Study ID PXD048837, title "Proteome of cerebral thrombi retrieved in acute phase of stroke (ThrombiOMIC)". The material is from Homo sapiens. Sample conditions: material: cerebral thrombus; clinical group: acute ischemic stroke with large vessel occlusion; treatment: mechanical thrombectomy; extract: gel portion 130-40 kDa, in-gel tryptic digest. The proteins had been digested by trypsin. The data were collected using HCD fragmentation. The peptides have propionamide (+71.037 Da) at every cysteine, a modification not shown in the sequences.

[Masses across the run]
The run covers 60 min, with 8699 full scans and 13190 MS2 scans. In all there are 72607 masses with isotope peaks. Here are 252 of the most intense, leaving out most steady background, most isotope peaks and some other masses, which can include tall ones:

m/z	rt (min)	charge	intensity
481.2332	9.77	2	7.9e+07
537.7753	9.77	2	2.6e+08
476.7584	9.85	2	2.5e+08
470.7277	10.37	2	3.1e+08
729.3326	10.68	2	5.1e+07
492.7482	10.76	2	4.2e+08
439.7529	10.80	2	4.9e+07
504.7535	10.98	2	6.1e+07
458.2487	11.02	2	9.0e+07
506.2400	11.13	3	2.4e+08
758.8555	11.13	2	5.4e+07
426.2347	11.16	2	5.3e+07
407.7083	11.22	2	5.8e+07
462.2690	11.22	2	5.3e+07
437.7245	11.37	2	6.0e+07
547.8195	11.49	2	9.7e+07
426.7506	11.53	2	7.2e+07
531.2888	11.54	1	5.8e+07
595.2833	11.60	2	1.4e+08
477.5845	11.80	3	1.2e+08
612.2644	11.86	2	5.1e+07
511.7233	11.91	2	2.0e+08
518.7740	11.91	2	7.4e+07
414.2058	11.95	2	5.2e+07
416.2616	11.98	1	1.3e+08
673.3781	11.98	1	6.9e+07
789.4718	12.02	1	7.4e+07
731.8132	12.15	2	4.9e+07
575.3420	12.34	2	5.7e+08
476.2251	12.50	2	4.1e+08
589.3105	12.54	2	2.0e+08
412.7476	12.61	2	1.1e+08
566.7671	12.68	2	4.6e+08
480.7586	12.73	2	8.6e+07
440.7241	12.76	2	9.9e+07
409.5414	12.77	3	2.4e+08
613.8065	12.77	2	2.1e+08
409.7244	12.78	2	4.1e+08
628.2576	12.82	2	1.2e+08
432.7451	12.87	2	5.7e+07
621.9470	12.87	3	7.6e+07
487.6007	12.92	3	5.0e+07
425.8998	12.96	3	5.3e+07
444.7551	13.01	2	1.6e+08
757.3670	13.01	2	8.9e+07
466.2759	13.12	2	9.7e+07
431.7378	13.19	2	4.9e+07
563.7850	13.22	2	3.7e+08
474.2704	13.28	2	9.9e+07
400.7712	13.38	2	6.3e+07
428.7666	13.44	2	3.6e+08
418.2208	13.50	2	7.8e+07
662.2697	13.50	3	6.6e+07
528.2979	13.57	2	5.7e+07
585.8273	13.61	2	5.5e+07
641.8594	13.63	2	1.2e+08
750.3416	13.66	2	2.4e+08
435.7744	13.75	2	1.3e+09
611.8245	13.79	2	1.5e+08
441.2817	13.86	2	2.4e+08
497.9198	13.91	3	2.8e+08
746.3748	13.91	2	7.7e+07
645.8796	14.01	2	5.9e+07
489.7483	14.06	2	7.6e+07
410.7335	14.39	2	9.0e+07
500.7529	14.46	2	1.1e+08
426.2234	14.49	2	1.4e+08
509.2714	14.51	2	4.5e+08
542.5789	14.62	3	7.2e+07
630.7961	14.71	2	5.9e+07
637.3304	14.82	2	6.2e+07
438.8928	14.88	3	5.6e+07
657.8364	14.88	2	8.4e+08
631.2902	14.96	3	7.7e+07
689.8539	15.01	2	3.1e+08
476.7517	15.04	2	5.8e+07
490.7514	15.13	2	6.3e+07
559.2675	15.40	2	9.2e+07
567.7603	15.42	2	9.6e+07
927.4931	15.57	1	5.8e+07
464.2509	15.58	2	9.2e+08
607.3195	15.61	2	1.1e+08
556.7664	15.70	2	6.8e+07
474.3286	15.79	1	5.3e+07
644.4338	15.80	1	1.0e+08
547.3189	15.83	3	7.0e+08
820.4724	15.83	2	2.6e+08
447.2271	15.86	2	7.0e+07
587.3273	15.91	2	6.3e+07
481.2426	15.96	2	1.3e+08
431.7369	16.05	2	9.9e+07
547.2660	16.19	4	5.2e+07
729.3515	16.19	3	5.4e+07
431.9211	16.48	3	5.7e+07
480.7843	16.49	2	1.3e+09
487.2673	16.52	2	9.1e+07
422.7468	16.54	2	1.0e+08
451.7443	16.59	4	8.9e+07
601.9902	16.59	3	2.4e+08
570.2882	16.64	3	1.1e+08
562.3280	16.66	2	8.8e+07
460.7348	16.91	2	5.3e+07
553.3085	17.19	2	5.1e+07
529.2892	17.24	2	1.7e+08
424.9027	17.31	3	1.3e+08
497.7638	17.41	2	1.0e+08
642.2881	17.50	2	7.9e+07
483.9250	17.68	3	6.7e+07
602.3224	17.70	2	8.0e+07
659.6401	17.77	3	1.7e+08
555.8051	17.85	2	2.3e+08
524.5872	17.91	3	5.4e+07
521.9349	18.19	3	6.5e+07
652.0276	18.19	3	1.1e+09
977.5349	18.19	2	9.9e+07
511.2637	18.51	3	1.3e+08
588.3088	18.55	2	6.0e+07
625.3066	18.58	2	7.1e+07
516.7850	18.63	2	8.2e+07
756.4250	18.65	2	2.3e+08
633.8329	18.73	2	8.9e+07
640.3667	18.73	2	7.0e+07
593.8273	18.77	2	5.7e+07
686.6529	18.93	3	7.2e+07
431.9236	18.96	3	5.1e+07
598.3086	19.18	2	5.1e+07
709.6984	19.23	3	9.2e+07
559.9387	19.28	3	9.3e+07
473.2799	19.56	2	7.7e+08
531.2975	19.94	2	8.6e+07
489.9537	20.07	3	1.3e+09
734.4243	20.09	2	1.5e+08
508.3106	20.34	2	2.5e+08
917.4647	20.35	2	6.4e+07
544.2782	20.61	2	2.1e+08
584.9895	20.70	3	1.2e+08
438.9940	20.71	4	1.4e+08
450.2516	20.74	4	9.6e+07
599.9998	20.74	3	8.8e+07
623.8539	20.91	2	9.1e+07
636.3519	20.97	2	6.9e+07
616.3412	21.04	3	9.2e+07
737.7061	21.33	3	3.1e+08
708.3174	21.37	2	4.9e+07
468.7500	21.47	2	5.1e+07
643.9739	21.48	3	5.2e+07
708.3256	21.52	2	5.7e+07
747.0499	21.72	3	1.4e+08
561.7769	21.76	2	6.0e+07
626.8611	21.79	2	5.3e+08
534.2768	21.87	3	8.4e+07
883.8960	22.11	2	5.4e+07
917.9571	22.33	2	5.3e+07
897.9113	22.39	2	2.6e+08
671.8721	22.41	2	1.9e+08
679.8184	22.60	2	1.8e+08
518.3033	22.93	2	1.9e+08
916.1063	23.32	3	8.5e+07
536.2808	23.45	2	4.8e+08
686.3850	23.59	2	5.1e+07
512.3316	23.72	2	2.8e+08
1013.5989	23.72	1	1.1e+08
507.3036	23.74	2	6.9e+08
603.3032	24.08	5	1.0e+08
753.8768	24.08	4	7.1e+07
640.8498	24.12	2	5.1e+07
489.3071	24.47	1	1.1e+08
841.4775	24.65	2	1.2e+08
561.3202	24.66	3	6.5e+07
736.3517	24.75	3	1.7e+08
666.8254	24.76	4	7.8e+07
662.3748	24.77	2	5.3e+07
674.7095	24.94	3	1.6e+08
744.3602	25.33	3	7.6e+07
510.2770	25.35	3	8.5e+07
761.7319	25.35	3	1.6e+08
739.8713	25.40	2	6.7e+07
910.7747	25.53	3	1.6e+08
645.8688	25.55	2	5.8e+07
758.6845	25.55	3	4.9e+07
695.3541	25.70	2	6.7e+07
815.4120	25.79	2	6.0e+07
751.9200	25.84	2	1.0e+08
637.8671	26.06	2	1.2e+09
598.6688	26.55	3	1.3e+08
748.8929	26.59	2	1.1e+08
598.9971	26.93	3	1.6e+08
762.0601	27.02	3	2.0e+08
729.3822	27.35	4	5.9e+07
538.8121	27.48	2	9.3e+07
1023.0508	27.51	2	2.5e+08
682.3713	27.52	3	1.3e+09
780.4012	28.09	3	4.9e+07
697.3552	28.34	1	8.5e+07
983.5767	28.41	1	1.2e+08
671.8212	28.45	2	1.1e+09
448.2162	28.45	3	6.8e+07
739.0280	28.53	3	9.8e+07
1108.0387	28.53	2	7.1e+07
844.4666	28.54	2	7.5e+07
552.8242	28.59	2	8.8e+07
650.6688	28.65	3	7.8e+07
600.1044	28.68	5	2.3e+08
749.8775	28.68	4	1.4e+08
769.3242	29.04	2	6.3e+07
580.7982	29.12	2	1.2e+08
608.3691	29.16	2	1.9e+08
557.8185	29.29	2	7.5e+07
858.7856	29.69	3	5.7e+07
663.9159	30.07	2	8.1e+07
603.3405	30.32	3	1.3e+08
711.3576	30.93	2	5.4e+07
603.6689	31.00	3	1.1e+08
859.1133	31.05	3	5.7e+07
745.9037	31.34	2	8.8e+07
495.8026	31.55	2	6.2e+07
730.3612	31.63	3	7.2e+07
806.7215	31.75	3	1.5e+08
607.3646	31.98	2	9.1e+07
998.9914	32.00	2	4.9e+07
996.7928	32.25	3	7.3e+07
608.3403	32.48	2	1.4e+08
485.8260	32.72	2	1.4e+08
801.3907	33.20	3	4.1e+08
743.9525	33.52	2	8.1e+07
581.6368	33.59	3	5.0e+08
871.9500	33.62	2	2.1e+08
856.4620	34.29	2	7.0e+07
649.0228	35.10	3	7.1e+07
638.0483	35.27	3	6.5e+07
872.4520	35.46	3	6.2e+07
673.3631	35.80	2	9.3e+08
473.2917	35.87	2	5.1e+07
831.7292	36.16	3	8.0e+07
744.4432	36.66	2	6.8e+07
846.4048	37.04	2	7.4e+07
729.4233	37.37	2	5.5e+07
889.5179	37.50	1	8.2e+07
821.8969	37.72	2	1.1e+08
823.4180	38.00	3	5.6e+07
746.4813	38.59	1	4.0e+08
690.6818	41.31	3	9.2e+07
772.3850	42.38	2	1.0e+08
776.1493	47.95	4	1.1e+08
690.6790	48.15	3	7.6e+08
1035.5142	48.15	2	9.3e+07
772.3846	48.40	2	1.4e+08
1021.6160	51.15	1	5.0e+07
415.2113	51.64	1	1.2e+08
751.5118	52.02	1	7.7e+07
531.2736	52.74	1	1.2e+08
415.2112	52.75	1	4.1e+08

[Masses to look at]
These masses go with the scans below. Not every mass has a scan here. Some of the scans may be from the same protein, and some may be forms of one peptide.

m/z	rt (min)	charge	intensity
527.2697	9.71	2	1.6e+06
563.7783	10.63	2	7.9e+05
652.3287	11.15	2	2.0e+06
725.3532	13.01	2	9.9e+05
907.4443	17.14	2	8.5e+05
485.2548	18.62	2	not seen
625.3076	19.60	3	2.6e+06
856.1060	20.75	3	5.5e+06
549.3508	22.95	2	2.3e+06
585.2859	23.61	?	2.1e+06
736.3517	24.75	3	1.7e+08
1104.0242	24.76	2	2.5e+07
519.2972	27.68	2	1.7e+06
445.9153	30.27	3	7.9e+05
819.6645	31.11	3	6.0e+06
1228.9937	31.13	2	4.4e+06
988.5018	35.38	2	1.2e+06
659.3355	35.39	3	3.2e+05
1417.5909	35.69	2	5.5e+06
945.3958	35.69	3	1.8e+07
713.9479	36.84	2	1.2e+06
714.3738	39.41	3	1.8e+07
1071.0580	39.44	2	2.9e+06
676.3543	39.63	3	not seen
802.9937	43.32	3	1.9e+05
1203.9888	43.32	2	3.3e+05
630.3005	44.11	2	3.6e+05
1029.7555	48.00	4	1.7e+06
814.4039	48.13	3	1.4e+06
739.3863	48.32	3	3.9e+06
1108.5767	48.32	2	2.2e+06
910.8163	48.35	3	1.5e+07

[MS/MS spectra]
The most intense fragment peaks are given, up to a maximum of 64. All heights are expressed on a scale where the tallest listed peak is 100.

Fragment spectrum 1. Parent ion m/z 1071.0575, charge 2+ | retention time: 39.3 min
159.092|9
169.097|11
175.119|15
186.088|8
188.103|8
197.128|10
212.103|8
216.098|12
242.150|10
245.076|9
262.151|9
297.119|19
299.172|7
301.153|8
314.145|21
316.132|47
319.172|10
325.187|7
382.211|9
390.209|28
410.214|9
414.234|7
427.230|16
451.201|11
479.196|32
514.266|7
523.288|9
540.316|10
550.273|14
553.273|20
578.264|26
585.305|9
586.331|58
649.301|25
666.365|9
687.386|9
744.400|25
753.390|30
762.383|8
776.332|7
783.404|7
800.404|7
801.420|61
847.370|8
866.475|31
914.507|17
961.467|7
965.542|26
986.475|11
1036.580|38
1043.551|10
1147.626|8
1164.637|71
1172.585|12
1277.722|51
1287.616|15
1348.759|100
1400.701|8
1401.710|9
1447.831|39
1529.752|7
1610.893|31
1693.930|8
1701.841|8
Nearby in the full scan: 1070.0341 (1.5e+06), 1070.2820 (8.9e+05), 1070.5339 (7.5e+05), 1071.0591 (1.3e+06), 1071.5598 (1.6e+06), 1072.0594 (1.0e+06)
Assignments: y1 175.119, y3 319.172, y4 390.209, y5 553.273, y7 753.390, y8 866.475, y9 965.542, y10 1036.580, y11 1164.637, y12 1277.722, y13 1348.759, y14 1447.831, y15 1610.893, b2 216.098, y16-CH4SO 1693.930, b7-NH3 776.332, b8-NH3 847.370, a2 188.103, internal-PA 169.097, internal-IQ 242.150, internal-QAV 299.172, internal-PAM[Oxidation] 316.132, internal-PAM[Oxidation]Y 479.196, internal-PAM[Oxidation]YV 578.264, internal-PAM[Oxidation]YVA 649.301
Match: NTPAM[Oxidation]YVAIQAVLSLYASGR (very strong, 98%)
Source protein: Actin, cytoplasmic 2 (ACTG1, P63261) (or a close relative)

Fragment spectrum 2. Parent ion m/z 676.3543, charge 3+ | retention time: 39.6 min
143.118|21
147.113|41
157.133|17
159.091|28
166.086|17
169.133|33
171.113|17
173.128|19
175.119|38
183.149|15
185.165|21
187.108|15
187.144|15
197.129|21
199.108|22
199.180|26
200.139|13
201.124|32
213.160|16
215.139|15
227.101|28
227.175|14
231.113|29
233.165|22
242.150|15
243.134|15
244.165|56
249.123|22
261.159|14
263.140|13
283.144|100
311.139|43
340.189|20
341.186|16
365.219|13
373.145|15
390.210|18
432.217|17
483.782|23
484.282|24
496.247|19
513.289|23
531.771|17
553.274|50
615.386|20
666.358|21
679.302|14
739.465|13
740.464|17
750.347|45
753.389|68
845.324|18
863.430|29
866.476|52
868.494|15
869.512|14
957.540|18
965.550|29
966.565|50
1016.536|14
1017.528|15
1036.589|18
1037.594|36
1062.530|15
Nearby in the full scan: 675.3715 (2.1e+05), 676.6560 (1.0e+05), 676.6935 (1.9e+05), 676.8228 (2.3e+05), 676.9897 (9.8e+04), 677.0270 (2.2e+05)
Relative to scan 1, this peptide measures about 114.06 Da lighter. Recurring here: scan 1's y1, y4, y5, y7, y8, y9 and y10.
Assignments: y1 175.119, y4 390.210, y5 553.274, y6 666.358, y7 753.389, y8 866.476, y9 965.550, y10 1036.589, b2 199.108, b7 750.347, b8 863.430, b10 1062.530, a2 171.113, a3 242.150
Match: TPAM[Oxidation]YVAIQAVLSLYASGR (strong, 90%)
Source protein: Actin, cytoplasmic 2 (ACTG1, P63261) (or a close relative)

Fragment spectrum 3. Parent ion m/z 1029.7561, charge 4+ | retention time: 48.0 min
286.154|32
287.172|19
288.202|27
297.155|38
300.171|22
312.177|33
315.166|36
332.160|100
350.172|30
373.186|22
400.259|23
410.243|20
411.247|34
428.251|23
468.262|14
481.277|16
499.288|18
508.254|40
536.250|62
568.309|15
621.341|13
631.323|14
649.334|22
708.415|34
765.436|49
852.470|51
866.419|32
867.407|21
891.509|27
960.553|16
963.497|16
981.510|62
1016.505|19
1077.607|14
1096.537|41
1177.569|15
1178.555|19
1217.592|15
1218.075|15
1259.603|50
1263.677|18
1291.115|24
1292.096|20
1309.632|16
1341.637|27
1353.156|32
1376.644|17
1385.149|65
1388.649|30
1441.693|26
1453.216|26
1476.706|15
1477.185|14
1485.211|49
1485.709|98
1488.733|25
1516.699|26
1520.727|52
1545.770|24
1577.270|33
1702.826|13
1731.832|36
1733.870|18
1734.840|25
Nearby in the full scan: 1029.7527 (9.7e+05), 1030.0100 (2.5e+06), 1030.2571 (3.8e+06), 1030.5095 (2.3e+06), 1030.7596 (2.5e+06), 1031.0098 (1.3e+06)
Assignments: y2 312.177, y3 411.247, y6 708.415, y7 765.436, y8 852.470, y9 981.510, y10 1096.537, y11 1259.603, y12 1388.649, y13 1516.699, y15 1731.832, y15^2 866.419, y21^2 1291.115, y22^2 1341.637, y23^2 1385.149, y24^2 1441.693, y25^2 1485.211, y26^2 1520.727, y27^2 1577.270, b3 350.172, b4 536.250, b5 649.334, b9 963.497, y22-CH4SO^2 1309.632, y23-CH4SO^2 1353.156, y23-NH3^2 1376.644, y25-CH4SO^2 1453.216, y25-NH3^2 1476.706, y26-CH4SO^2 1488.733, b3-H2O 332.160, b5-H2O 631.323, a4 508.254, a5 621.341, internal-VW 286.154, internal-WI 300.171, internal-IGGS 315.166, internal-SVW 373.186, y25^2 13C 1485.709
Match: YSVWIGGSILASLSTFQQM[Oxidation]WISKQEYDESGPSIVHR (very strong, 99%)
Source protein: Actin, cytoplasmic 2 (ACTG1, P63261) (or a close relative)

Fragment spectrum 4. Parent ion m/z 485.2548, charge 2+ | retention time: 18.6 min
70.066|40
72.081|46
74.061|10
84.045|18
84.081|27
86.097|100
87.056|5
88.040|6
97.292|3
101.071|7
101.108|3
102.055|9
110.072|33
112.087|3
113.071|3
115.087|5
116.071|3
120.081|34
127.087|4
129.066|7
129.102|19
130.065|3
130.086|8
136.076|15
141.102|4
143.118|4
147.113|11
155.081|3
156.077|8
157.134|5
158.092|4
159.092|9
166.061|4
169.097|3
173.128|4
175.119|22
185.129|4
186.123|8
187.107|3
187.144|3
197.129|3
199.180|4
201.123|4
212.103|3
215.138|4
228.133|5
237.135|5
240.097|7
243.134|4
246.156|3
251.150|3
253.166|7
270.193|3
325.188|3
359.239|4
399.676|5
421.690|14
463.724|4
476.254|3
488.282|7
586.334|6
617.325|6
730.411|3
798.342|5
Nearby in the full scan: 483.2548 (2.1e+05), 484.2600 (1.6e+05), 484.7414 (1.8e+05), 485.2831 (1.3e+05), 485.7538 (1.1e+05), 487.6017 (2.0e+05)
Assignments: y1 175.119, y2 246.156, y3 359.239, y4 488.282, y5 617.325, y6 730.411, b2 240.097, y1-NH3 158.092, a1 84.045, a2 212.103, a3 325.188, precursor-H2O^2 476.254, imm. L/I 86.097, imm. Q 101.071, imm. E 102.055, imm. R-NH3 112.087
Match: [Gln->pyro-Glu]-QQLEELAR (very strong, 99%)
Source protein: Glutathione synthetase (GSS, P48637)

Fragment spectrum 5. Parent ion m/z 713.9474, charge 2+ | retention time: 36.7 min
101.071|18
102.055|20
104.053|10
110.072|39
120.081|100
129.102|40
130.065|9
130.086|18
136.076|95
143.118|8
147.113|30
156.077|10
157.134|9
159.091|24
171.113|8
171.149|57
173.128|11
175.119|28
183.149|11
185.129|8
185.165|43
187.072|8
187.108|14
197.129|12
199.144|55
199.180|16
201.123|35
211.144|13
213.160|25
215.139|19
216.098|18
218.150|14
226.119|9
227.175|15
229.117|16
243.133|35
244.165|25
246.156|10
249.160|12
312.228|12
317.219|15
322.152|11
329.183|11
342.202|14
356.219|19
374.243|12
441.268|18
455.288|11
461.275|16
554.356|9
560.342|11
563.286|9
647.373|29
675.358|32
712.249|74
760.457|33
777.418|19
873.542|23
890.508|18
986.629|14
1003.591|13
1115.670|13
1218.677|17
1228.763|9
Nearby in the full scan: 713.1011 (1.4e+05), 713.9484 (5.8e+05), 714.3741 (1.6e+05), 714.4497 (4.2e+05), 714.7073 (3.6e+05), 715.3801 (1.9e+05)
Assignments: y1 147.113, y2 218.150, y3 317.219, y4 374.243, y5 461.275, y6 560.342, y7 647.373, y8 760.457, y9 873.542, y10 986.629, y11 1115.670, y12 1228.763, b2 199.144, b3 312.228, b4 441.268, b5 554.356, y1-H2O 129.102, y1-NH3 130.086, y2-NH3 201.123, a2 171.149, internal-VIE 342.202, internal-IEL 356.219, internal-VIEL 455.288, imm. E 102.055
Match: VVIELLLSVSGVAK (very strong, 99%)
Source protein: Integrin alpha-6 (ITGA6, P23229)

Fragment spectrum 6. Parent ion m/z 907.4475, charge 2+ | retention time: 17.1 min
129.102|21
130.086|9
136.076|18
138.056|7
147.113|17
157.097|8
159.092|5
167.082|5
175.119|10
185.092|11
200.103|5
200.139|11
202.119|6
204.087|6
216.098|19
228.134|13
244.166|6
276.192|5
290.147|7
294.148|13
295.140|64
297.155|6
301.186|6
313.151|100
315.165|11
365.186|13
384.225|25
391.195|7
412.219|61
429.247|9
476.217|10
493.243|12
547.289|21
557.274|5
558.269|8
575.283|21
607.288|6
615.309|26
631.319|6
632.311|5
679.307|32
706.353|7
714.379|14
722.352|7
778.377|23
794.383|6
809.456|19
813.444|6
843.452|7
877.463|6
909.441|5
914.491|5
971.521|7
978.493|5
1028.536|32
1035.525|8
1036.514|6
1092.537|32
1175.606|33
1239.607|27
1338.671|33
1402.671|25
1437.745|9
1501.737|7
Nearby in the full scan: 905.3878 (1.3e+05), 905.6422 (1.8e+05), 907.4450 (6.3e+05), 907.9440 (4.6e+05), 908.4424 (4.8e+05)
Assignments: y1 147.113, y2 294.148, y3 365.186, y4 493.243, y6 679.307, y7 778.377, y9 978.493, y11 1092.537, y12 1239.607, y13 1402.671, y14 1501.737, b2 185.092, b3 313.151, b4 412.219, b5 575.283, b6 722.352, b10 1036.514, y1-H2O 129.102, y1-NH3 130.086, y3-CH4SO 301.186, y4-CH4SO 429.247, y4-NH3 476.217, y6-CH4SO 615.309, y7-CH4SO 714.379, y8-CH4SO 813.444, y9-CH4SO 914.491, y10-CH4SO 971.521, y11-CH4SO 1028.536, y12-CH4SO 1175.606, y13-CH4SO 1338.671, y14-CH4SO 1437.745, b2-H2O 167.082, b3-H2O 295.140, b5-H2O 557.274, a2 157.097, a4 384.225, a5 547.289, internal-QA 200.103, internal-QV-CO 200.139, internal-SQ 216.098, internal-QV 228.134, internal-SQV-H2O 297.155, internal-SQV 315.165, imm. Y 136.076
Match: PSQVYFGGTVVGEQAM[Oxidation]K (very strong, 99%)
Source protein: Integrin alpha-6 (ITGA6, P23229)

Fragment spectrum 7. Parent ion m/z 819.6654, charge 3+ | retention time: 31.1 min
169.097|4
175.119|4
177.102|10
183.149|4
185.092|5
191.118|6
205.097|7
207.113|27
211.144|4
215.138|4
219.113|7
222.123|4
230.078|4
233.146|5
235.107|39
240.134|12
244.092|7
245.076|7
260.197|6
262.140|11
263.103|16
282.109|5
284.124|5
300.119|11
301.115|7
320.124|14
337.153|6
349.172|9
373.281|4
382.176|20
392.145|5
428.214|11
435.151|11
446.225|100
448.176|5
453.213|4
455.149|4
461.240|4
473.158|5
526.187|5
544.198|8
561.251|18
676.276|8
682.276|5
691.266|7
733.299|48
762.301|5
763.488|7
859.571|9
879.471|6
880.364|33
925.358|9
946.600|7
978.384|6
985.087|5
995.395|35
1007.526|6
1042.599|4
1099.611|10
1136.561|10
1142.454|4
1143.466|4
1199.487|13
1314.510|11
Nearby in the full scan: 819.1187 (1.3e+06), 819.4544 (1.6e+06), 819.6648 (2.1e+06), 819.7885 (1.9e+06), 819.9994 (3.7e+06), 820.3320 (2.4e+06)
Assignments: y2 262.140, y3 349.172, y4 446.225, y5 561.251, y6 676.276, y7 733.299, y8 880.364, y9 995.395, y10 1142.454, y11 1199.487, y12 1314.510, b2 235.107, b3 382.176, b4 453.213, b7 682.276, b10 925.358, b12 1143.466, y4-H2O 428.214, b11-H2O 978.384, a2 207.113, internal-GF-CO 177.102, internal-PS 185.092, internal-FA-CO 191.118, internal-GF 205.097, internal-FA 219.113, internal-GGD 230.078, internal-GDA 244.092, internal-FD 263.103, internal-DPS-H2O 282.109, internal-DPS 300.119, internal-AGGD 301.115, internal-FDG 320.124, internal-DGFD 435.151
Match: AYFAGGDAGDAFDGFDFGDDPSDK (very strong, 99%)
Source protein: Fibrinogen gamma chain (FGG, P02679)

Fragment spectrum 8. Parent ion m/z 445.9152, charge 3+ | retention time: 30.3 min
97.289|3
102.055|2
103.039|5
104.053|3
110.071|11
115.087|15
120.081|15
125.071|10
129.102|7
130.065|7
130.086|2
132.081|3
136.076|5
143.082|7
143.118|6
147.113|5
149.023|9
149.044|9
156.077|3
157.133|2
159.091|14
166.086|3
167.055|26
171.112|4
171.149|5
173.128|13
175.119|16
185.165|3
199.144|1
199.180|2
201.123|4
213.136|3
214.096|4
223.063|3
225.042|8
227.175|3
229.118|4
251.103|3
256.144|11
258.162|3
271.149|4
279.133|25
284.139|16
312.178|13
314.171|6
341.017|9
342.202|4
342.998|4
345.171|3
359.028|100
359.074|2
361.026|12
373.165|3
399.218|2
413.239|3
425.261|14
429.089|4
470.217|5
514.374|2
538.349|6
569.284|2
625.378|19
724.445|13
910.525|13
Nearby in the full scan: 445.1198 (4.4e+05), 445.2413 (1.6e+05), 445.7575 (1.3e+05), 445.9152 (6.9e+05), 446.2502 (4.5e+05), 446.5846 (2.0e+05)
Assignments: y1 175.119, y2 312.178, y3 425.261, y3^2 213.136, y4 538.349, y5 625.378, y6 724.445, y7 910.525, b2 143.082, b2-H2O 125.071, a2 115.087, internal-PWW 470.217, internal-PWWV 569.284, imm. H 110.071, imm. W 159.091
Match: AAPWWVSLLHR (very strong, 99%)
Source protein: Protein tweety homolog 3 (TTYH3, Q9C0H2)

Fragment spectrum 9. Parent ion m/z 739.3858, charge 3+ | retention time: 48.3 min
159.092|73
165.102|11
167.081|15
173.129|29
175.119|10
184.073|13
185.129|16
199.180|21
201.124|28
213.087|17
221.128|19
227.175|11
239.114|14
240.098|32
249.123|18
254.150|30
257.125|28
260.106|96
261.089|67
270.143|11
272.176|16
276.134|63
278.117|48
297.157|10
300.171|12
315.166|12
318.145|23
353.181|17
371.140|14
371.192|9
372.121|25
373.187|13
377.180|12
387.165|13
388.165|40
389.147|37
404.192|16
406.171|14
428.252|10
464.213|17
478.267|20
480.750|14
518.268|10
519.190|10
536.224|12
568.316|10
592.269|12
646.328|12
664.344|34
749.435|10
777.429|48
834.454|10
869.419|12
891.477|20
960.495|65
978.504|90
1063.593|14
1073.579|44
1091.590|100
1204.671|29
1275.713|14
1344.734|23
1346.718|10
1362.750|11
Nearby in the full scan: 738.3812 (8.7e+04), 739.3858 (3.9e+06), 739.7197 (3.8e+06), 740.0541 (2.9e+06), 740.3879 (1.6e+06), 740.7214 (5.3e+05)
Assignments: y2 278.117, y3 406.171, b4 478.267, b5 664.344, b6 777.429, b7 834.454, b8 891.477, b9 978.504, b10 1091.590, b11 1204.671, b12 1275.713, b13 1362.750, y2-H2O 260.106, y2-NH3 261.089, y3-H2O 388.165, y3-NH3 389.147, y4-NH3 536.224, b5-H2O 646.328, b9-H2O 960.495, b9-H2O^2 480.750, b10-H2O 1073.579, b13-H2O 1344.734, a6 749.435, a10 1063.593, internal-SI-CO 173.129, internal-LA 185.129, internal-IL-CO 199.180, internal-SI 201.124, internal-TF-CO 221.128, internal-IL 227.175, internal-TF 249.123, internal-QQ 257.125, internal-WI-CO 272.176, internal-FQ 276.134, internal-WI 300.171, internal-IGGS 315.166, internal-SVW 373.187, internal-TFQ 377.180, internal-FQQ 404.192, internal-STFQ 464.213, imm. W 159.092
Match: KYSVWIGGSILASLSTFQQM (very strong, 99%)
Source protein: Actin, cytoplasmic 2 (ACTG1, P63261) (or a close relative)

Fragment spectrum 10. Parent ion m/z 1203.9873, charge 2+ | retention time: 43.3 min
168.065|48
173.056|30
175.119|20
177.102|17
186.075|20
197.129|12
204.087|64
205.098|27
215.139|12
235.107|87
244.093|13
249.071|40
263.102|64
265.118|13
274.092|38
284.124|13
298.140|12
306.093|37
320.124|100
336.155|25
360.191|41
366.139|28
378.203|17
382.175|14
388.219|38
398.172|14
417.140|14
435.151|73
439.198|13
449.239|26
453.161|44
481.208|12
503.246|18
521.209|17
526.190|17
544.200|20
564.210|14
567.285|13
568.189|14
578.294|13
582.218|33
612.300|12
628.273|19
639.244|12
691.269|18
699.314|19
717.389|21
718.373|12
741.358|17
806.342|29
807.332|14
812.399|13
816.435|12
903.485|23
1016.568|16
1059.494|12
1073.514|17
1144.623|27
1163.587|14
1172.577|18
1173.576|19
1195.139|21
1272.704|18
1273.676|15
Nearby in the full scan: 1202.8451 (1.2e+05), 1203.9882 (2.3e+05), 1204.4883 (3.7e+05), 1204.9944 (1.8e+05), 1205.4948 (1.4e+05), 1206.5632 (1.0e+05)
Assignments: y2 249.071, y3 306.093, y4 453.161, y5 568.189, b2 215.139, b3 378.203, b4 449.239, b5 612.300, y4-H2O 435.151, b2-H2O 197.129, b3-H2O 360.191, b6-H2O 741.358, b7-H2O 812.399, internal-GDA 244.093, internal-FDG 320.124, internal-TYA 336.155, internal-AYF 382.175, internal-YAY 398.172, internal-YFAG 439.198
Match: LTYAYFAGGDAGDAFDGFDFGDD (strong, 90%)
Source protein: Fibrinogen gamma chain (FGG, P02679)

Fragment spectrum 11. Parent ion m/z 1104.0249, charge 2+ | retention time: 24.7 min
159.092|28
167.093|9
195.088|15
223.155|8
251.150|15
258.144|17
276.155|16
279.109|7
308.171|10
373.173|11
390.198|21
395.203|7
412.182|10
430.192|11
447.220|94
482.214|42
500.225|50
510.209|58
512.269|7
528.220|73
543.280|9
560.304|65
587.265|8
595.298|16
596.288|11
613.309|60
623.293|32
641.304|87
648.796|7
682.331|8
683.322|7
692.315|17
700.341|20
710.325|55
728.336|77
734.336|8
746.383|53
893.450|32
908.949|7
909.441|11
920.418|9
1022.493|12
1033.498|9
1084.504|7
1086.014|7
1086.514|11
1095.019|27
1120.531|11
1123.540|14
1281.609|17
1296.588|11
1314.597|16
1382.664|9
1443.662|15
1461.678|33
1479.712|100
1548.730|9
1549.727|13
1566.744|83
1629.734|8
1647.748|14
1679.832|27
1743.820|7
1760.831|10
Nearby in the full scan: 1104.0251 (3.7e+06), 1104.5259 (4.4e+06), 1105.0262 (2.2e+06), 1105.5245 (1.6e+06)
Assignments: y2 276.155, y3 390.198, y4 447.220, y5 560.304, y6 746.383, y7 893.450, y8 1022.493, y9 1123.540, y11 1281.609, y12 1382.664, y13 1479.712, y14 1566.744, y15 1679.832, y16^2 908.949, b5 528.220, b6 641.304, b7 728.336, b11 1084.504, b13 1314.597, b15 1647.748, b16 1760.831, y2-H2O 258.144, y3-NH3 373.173, y4-NH3 430.192, y5-NH3 543.280, y12-NH3^2 683.322, y14-H2O 1548.730, y14-NH3 1549.727, b5-H2O 510.209, b6-H2O 623.293, b7-H2O 710.325, b13-H2O 1296.588, b13-H2O^2 648.796, b14-H2O 1443.662, b15-H2O 1629.734, a5 500.225, a6 613.309, a7 700.341, precursor-H2O^2 1095.019, internal-GH-CO 167.093, internal-GH 195.088, internal-HL-CO 223.155, internal-HL 251.150, internal-GHL 308.171, internal-GHLS 395.203, internal-PTGTTE 587.265, imm. W 159.092
Match: EGFGHLSPTGTTEFWLGNEK (very strong, 99%)
Source protein: Fibrinogen gamma chain (FGG, P02679)

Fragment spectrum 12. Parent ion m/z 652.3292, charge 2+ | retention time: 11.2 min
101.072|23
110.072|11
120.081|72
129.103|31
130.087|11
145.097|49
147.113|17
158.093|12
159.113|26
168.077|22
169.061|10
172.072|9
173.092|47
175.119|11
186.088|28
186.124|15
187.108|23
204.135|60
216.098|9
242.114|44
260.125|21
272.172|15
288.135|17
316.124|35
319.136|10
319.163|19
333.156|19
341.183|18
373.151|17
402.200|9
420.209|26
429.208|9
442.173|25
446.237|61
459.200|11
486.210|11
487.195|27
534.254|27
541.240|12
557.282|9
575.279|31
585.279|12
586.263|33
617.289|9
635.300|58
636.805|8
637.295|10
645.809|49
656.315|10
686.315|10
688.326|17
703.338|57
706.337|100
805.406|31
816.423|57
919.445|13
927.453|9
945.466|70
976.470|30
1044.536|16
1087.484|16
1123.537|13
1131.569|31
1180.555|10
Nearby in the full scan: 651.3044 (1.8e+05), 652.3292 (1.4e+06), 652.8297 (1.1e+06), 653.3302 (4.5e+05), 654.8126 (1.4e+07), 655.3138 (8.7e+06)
Assignments: y1 175.119, y4 446.237, y5 575.279, y6 703.338, y7 816.423, y8 945.466, y9 1044.536, y10 1131.569, b2 173.092, b3 260.125, y1-NH3 158.093, y4-NH3 429.208, y6-NH3 686.315, y8-H2O 927.453, y10-H2O^2 557.282, b3-H2O 242.114, b4-H2O 341.183, a2 145.097, imm. Q 101.072
Match: TASVEIQEPSSR (very strong, 99%)
Source protein: Integrin alpha-6 (ITGA6, P23229)

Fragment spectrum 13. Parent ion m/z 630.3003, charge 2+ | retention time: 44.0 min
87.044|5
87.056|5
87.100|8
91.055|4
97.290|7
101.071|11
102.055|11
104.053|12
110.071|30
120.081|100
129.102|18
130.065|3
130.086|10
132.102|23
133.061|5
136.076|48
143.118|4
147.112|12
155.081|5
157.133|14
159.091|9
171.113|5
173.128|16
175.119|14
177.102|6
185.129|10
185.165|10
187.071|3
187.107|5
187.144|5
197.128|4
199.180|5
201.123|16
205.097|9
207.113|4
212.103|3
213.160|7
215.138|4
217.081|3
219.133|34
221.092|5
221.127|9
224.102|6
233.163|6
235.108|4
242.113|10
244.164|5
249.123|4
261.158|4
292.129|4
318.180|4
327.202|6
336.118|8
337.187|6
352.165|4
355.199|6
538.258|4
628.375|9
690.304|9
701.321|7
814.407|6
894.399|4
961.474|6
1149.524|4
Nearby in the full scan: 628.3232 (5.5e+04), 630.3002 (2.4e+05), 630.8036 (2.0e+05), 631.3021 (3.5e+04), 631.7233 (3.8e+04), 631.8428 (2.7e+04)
Assignments: y1 132.102, y2 219.133, b2 221.092, b3 336.118, b7 690.304, b9 894.399, y2-H2O 201.123, internal-PGS-H2O 224.102, internal-PGS 242.113, internal-GFS 292.129, internal-LFG 318.180, internal-FGF 352.165, internal-PGSL 355.199, imm. F 120.081, imm. Y 136.076
Match: YGDPGSLFGFSL (very strong, 99%)
Source protein: Integrin alpha-6 (ITGA6, P23229)

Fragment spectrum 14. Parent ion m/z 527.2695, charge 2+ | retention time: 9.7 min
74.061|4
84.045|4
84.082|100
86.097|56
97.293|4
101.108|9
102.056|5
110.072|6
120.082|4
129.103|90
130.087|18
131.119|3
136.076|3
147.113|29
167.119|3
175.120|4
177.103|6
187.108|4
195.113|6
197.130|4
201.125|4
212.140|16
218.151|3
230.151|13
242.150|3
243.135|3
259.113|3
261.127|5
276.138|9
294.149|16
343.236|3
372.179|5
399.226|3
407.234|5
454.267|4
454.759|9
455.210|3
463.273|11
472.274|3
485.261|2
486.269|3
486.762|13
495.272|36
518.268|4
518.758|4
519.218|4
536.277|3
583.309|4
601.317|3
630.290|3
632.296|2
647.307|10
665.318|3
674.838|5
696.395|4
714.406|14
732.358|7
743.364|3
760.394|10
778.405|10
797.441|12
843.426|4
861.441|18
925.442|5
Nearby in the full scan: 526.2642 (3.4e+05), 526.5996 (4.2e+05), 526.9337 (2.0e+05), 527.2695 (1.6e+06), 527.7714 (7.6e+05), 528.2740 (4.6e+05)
Assignments: y1 147.113, y2 294.149, y3 407.234, y4 536.277, y5 665.318, y6 778.405, y7 925.442, b2 276.138, b4 518.268, b5 647.307, b6 760.394, y1-H2O 129.103, y1-NH3 130.087, y2-CH4SO 230.151, y3-CH4SO 343.236, y6-CH4SO 714.406, y7-CH4SO 861.441, b2-CH4SO 212.140, b2-NH3 259.113, b4-CH4SO 454.267, b5-CH4SO 583.309, b6-CH4SO 696.395, b6-NH3 743.364, b7-CH4SO 843.426, a1 101.108, precursor-CH4SO^2 495.272, precursor-NH3^2 518.758, internal-LEE 372.179, internal-LEEI 485.261, internal-M[Oxidation]LEE 519.218, imm. E-H2O 84.045, imm. K-NH3 84.082, imm. L/I 86.097, imm. E 102.056
Match: KM[Oxidation]LEEIM[Oxidation]K (very strong, 99%)
Source protein: Fibrinogen gamma chain (FGG, P02679)

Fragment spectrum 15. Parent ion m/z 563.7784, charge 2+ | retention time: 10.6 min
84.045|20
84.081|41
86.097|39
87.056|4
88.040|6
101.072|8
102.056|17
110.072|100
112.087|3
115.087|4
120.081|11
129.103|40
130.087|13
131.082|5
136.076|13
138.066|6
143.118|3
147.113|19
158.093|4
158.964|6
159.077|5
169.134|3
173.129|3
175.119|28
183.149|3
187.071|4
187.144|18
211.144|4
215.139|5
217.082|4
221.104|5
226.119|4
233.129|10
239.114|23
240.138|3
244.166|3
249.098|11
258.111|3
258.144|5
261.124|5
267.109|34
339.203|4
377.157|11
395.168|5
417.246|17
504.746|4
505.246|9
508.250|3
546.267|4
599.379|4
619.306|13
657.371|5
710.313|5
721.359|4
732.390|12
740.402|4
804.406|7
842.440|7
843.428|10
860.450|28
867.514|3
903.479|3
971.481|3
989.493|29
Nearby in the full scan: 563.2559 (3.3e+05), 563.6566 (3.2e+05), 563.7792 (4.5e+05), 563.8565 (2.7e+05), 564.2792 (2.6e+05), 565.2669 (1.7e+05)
Assignments: y1 175.119, y3 417.246, y5 619.306, y6 732.390, y7 860.450, y8 989.493, b2 267.109, b3 395.168, b4 508.250, b6 710.313, y1-NH3 158.093, y7-H2O 842.440, y7-NH3 843.428, y8-H2O 971.481, b2-H2O 249.098, b3-H2O 377.157, a2 239.114, internal-EQ 258.111, imm. E-H2O 84.045, imm. L/I 86.097, imm. D 88.040, imm. Q 101.072, imm. E 102.056, imm. H 110.072, imm. R-NH3 112.087
Match: HEQISDLER (very strong, 99%)
Source protein: Tripeptidyl-peptidase 2 (TPP2, P29144)

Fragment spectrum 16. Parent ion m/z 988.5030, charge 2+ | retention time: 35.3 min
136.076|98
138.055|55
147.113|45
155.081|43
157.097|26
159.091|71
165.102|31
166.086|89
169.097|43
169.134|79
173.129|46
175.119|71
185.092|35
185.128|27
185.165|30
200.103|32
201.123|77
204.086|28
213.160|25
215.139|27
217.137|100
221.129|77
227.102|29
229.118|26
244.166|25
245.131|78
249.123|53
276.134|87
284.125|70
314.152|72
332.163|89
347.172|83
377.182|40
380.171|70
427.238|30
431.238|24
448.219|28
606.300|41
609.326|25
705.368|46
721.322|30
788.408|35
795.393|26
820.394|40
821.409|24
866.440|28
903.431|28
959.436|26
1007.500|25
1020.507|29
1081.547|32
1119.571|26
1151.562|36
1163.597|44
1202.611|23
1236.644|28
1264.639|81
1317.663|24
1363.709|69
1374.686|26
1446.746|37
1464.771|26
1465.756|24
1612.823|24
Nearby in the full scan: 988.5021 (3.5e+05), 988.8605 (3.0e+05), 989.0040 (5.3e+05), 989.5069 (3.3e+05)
Assignments: y1 166.086, y12 1317.663, y16^2 866.440, b2 245.131, b3 332.163, b9 1007.500, b11 1151.562, b12 1264.639, b13 1363.709, b14 1464.771, y3-H2O 347.172, y11-H2O 1202.611, b3-H2O 314.152, b4-H2O 427.238, b14-H2O 1446.746, a2 217.137, a12 1236.644, internal-TFQ 377.182, internal-TFQA 448.219, internal-PNHSGL 606.300
Match: IMSLVDPNHSGLVTFQAF (very strong, 99%)
Source protein: Alpha-actinin-4 (ACTN4, O43707)

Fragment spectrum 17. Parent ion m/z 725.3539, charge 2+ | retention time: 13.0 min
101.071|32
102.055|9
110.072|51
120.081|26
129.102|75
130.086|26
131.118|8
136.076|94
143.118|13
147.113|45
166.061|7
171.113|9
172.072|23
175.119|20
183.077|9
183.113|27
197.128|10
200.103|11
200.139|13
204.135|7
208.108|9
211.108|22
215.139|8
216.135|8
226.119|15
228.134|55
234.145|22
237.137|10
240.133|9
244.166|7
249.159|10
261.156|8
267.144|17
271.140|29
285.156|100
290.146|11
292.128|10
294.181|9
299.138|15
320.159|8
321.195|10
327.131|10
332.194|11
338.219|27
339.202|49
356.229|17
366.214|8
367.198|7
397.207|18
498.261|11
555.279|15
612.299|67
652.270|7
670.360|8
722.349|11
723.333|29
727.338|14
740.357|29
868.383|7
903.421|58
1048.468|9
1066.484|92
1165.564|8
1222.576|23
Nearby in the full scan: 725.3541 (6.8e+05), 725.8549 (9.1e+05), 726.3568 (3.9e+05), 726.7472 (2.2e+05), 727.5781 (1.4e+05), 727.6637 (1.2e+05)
Assignments: y1 147.113, y2 234.145, y3 397.207, y4 498.261, y5 555.279, y6 612.299, y7 740.357, y8 903.421, y9 1066.484, y11 1222.576, b2 228.134, b3 285.156, y1-H2O 129.102, y1-NH3 130.086, y2-H2O 216.135, y7-H2O 722.349, y7-NH3 723.333, y9-H2O 1048.468, b2-NH3 211.108, b3-H2O 267.144, b4-H2O 366.214, b4-NH3 367.198, a2 200.139, internal-NG 172.072, internal-NGV 271.140, internal-YQ 292.128, internal-YY-CO 299.138, internal-GVY 320.159, internal-YY 327.131, imm. Q 101.071, imm. Y 136.076
Match: LNGVYYQGGTYSK (very strong, 99%)
Source protein: Fibrinogen gamma chain (FGG, P02679)

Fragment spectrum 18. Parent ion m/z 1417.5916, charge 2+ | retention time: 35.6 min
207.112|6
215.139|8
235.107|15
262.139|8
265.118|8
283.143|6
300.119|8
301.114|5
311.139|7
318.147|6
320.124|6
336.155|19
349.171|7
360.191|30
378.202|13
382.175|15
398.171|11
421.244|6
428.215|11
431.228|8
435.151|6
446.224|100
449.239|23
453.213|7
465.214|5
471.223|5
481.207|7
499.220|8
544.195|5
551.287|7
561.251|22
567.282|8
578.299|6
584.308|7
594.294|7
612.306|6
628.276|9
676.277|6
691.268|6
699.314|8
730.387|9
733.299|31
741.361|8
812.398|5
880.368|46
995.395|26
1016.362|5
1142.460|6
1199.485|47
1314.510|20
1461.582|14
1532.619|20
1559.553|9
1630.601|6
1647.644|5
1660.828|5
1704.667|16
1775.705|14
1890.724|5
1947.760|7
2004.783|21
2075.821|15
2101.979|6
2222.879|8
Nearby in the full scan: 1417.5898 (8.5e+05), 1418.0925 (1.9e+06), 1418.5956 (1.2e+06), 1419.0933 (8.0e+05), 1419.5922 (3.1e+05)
Against scan 7, this peptide measures about 377.19 Da heavier. Shared peaks include scan 7's y5, y6, y7, y8, y9, y10, y11 and y12. Shifted by that mass: that scan's b2 to 612.306 (b5 here).
Assignments: y2 262.139, y3 349.171, y4 446.224, y5 561.251, y6 676.277, y7 733.299, y8 880.368, y9 995.395, y10 1142.460, y11 1199.485, y12 1314.510, y13 1461.582, y14 1532.619, y15 1647.644, y16 1704.667, y17 1775.705, y18 1890.724, y19 1947.760, y20 2004.783, y21 2075.821, y22 2222.879, b2 215.139, b3 378.202, b4 449.239, b5 612.306, y4-H2O 428.215, b3-H2O 360.191, b4-H2O 431.228, b5-H2O 594.294, b6-H2O 741.361, b7-H2O 812.398, a4 421.244, a5 584.308, internal-YA-CO 207.112, internal-YA 235.107, internal-TY 265.118, internal-YF-CO 283.143, internal-DPS 300.119, internal-AGGD 301.114, internal-YF 311.139, internal-TYA-H2O 318.147, internal-FDG 320.124, internal-TYA 336.155, internal-AYF 382.175, internal-YAY 398.171, internal-DGFD 435.151, internal-AYFA 453.213, internal-TYAY 499.220
Match: LTYAYFAGGDAGDAFDGFDFGDDPSDK (very strong, 99%)
Source protein: Fibrinogen gamma chain (FGG, P02679)

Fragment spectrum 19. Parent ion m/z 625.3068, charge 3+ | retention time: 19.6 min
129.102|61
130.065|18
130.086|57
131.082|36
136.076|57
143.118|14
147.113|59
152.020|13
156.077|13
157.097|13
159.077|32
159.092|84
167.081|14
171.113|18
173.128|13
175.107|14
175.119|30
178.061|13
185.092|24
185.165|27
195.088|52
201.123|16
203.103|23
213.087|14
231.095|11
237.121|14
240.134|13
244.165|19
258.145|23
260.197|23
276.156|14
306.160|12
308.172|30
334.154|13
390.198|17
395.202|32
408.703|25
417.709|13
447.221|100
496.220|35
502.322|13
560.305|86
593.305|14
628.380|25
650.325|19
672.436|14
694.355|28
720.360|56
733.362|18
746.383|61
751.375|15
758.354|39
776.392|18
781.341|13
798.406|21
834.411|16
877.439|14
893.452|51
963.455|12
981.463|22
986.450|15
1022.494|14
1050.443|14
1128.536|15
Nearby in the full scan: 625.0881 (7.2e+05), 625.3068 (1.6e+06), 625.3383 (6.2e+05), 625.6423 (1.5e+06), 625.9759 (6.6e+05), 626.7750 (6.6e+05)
Relative to scan 11, the neutral mass is about 333.14 Da lighter. Shared peaks include scan 11's y2, y3, y4, y5, y6, y7 and y8. Shifted by that mass: scan 11's b5 to 195.088 (b2 here), b6 to 308.172 (b3 here), b7 to 395.202 (b4 here), b11 to 751.375 (b8 here), b13 to 981.463 (b10 here).
Assignments: y1 147.113, y2 276.156, y3 390.198, y4 447.221, y5 560.305, y6 746.383, y7 893.452, y8 1022.494, b2 195.088, b3 308.172, b4 395.202, b6 593.305, b7 650.325, b8 751.375, b10 981.463, b11 1128.536, y1-H2O 129.102, y1-NH3 130.086, y2-H2O 258.145, b8-H2O 733.362, b9-H2O 834.411, b9-H2O^2 417.709, b10-H2O 963.455, internal-TG-CO 131.082, internal-LG-CO 143.118, internal-SP-CO 157.097, internal-TG 159.077, internal-SP-H2O 167.081, internal-LG 171.113, internal-LS-CO 173.128, internal-TT-CO 175.107, internal-SP 185.092, internal-LS 201.123, internal-TT 203.103, internal-TE-H2O 213.087, internal-TE 231.095, internal-FW-CO 306.160, internal-FW 334.154, imm. W 159.092
Match: GHLSPTGTTEFWLGNEK (very strong, 99%)
Source protein: Fibrinogen gamma chain (FGG, P02679)

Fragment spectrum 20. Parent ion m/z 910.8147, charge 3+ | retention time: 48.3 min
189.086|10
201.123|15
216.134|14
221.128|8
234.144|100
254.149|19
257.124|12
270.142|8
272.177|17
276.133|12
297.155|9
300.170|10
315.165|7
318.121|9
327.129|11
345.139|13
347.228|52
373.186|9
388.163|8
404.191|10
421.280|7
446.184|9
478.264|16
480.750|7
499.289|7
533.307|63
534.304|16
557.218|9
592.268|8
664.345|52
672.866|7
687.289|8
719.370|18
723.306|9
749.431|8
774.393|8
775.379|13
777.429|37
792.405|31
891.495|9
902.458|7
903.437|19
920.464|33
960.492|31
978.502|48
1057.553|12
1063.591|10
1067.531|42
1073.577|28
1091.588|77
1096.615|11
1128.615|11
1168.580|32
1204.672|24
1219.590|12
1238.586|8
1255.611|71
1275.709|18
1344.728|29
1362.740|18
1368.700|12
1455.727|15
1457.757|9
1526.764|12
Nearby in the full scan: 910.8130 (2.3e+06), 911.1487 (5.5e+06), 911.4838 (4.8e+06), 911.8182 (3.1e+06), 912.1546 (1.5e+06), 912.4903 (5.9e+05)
Relative to scan 9, the neutral mass is about 514.29 Da heavier. The two peak together, so the shorter may have broken off the longer in the ion source. The peaks in common include scan 9's b4, b5, b6, b9, b10, b11, b12 and b13. Moved by the same mass: that scan's y2 to 792.405 (y6 here), y3 to 920.464 (y7 here).
Assignments: y2 234.144, y3 347.228, y4 533.307, y6 792.405, y7 920.464, y8 1067.531, y9 1168.580, y10 1255.611, y11 1368.700, y12 1455.727, y13 1526.764, b4 478.264, b5 664.345, b6 777.429, b9 978.502, b10 1091.588, b11 1204.672, b12 1275.709, b13 1362.740, y2-H2O 216.134, y6-H2O 774.393, y6-NH3 775.379, y7-H2O 902.458, y7-NH3 903.437, y10-NH3 1238.586, b9-H2O 960.492, b9-H2O^2 480.750, b10-H2O 1073.577, b13-H2O 1344.728, b13-H2O^2 672.866, a6 749.431, a10 1063.591, internal-ST 189.086, internal-SI 201.123, internal-QQ 257.124, internal-WI-CO 272.177, internal-FQ 276.133, internal-WI 300.170, internal-IGGS 315.165, internal-SVW 373.186, internal-QQM 388.163, internal-FQQ 404.191, internal-QMW 446.184
Match: KYSVWIGGSILASLSTFQQMWISK (very strong, 99%)
Source protein: Actin, cytoplasmic 2 (ACTG1, P63261) (or a close relative)

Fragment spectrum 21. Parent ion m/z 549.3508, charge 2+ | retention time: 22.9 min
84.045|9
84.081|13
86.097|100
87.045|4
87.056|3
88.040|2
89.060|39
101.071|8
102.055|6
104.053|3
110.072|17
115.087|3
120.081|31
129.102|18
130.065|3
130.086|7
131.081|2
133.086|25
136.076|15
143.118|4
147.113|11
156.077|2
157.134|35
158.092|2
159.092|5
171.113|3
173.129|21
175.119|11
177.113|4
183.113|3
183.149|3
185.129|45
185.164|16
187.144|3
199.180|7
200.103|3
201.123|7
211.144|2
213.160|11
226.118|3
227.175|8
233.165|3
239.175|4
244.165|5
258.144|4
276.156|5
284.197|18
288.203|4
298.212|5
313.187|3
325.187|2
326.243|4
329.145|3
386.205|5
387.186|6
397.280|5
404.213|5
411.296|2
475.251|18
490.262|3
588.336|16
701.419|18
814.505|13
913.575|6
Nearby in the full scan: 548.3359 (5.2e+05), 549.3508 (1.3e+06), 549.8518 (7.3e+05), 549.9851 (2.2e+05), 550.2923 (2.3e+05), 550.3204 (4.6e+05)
Assignments: y1 147.113, y2 276.156, y3 404.213, y4 475.251, y5 588.336, y6 701.419, y7 814.505, y8 913.575, b2 185.129, b3 284.197, b4 397.280, y1-H2O 129.102, y1-NH3 130.086, y2-H2O 258.144, y3-H2O 386.205, y3-NH3 387.186, a2 157.134, internal-LV-CO 185.164, internal-LL-CO 199.180, internal-AQ 200.103, internal-LV 213.160, internal-LL 227.175, internal-LIA 298.212, internal-IAQ 313.187, internal-LVL 326.243, internal-AQE 329.145, internal-LLIA 411.296, imm. E-H2O 84.045, imm. K-NH3 84.081, imm. L/I 86.097, imm. Q 101.071, imm. E 102.055
Match: ALVLLIAQEK (very strong, 99%)
Source protein: Glutathione synthetase (GSS, P48637)

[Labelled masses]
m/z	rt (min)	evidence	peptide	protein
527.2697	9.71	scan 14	KM[Oxidation]LEEIM[Oxidation]K	FGG
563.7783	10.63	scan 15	HEQISDLER	TPP2
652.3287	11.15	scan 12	TASVEIQEPSSR	ITGA6
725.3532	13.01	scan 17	LNGVYYQGGTYSK	FGG
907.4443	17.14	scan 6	PSQVYFGGTVVGEQAM[Oxidation]K	ITGA6
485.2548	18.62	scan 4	[Gln->pyro-Glu]-QQLEELAR	GSS
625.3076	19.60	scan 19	GHLSPTGTTEFWLGNEK	FGG
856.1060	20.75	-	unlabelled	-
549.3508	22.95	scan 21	ALVLLIAQEK	GSS
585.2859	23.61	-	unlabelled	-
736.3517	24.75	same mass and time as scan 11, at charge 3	EGFGHLSPTGTTEFWLGNEK	FGG
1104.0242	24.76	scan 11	EGFGHLSPTGTTEFWLGNEK	FGG
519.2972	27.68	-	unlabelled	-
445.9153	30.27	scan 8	AAPWWVSLLHR	TTYH3
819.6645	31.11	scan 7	AYFAGGDAGDAFDGFDFGDDPSDK	FGG
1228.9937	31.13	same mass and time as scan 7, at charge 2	AYFAGGDAGDAFDGFDFGDDPSDK	FGG
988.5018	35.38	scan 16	IMSLVDPNHSGLVTFQAF	ACTN4
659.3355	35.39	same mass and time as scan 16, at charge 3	IMSLVDPNHSGLVTFQAF	ACTN4
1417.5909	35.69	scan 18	LTYAYFAGGDAGDAFDGFDFGDDPSDK	FGG
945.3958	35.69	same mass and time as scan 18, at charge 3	LTYAYFAGGDAGDAFDGFDFGDDPSDK	FGG
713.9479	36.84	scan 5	VVIELLLSVSGVAK	ITGA6
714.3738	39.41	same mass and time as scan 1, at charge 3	NTPAM[Oxidation]YVAIQAVLSLYASGR	ACTG1 (or a close relative)
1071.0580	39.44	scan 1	NTPAM[Oxidation]YVAIQAVLSLYASGR	ACTG1 (or a close relative)
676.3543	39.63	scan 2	TPAM[Oxidation]YVAIQAVLSLYASGR	ACTG1 (or a close relative)
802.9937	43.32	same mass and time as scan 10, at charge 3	LTYAYFAGGDAGDAFDGFDFGDD	FGG
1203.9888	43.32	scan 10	LTYAYFAGGDAGDAFDGFDFGDD	FGG
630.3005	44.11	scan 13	YGDPGSLFGFSL	ITGA6
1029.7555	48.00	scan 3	YSVWIGGSILASLSTFQQM[Oxidation]WISKQEYDESGPSIVHR	ACTG1 (or a close relative)
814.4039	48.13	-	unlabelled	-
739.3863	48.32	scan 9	KYSVWIGGSILASLSTFQQM	ACTG1 (or a close relative)
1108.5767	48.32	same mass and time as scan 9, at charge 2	KYSVWIGGSILASLSTFQQM	ACTG1 (or a close relative)
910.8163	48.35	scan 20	KYSVWIGGSILASLSTFQQMWISK	ACTG1 (or a close relative)

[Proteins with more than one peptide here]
- Scans 1, 2, 3, 9 and 20: 5 peptides of Actin, cytoplasmic 2 (ACTG1, P63261). These scans cover residues 128-147 and 336-372 of its 375 residues. Each could also come from a close relative.
- Scans 4 and 21: 2 peptides of Glutathione synthetase (GSS, P48637). These scans cover residues 13-20 and 204-213 of its 474 residues.
- Scans 5, 6, 12 and 13: 4 peptides of Integrin alpha-6 (ITGA6, P23229). These scans cover residues 37-48, 622-633 and 830-860 of its 1130 residues.
- Scans 7, 10, 11, 14, 17, 18 and 19: 7 peptides of Fibrinogen gamma chain (FGG, P02679). These scans cover residues 114-121, 239-258, 302-328 and 370-382 of its 453 residues.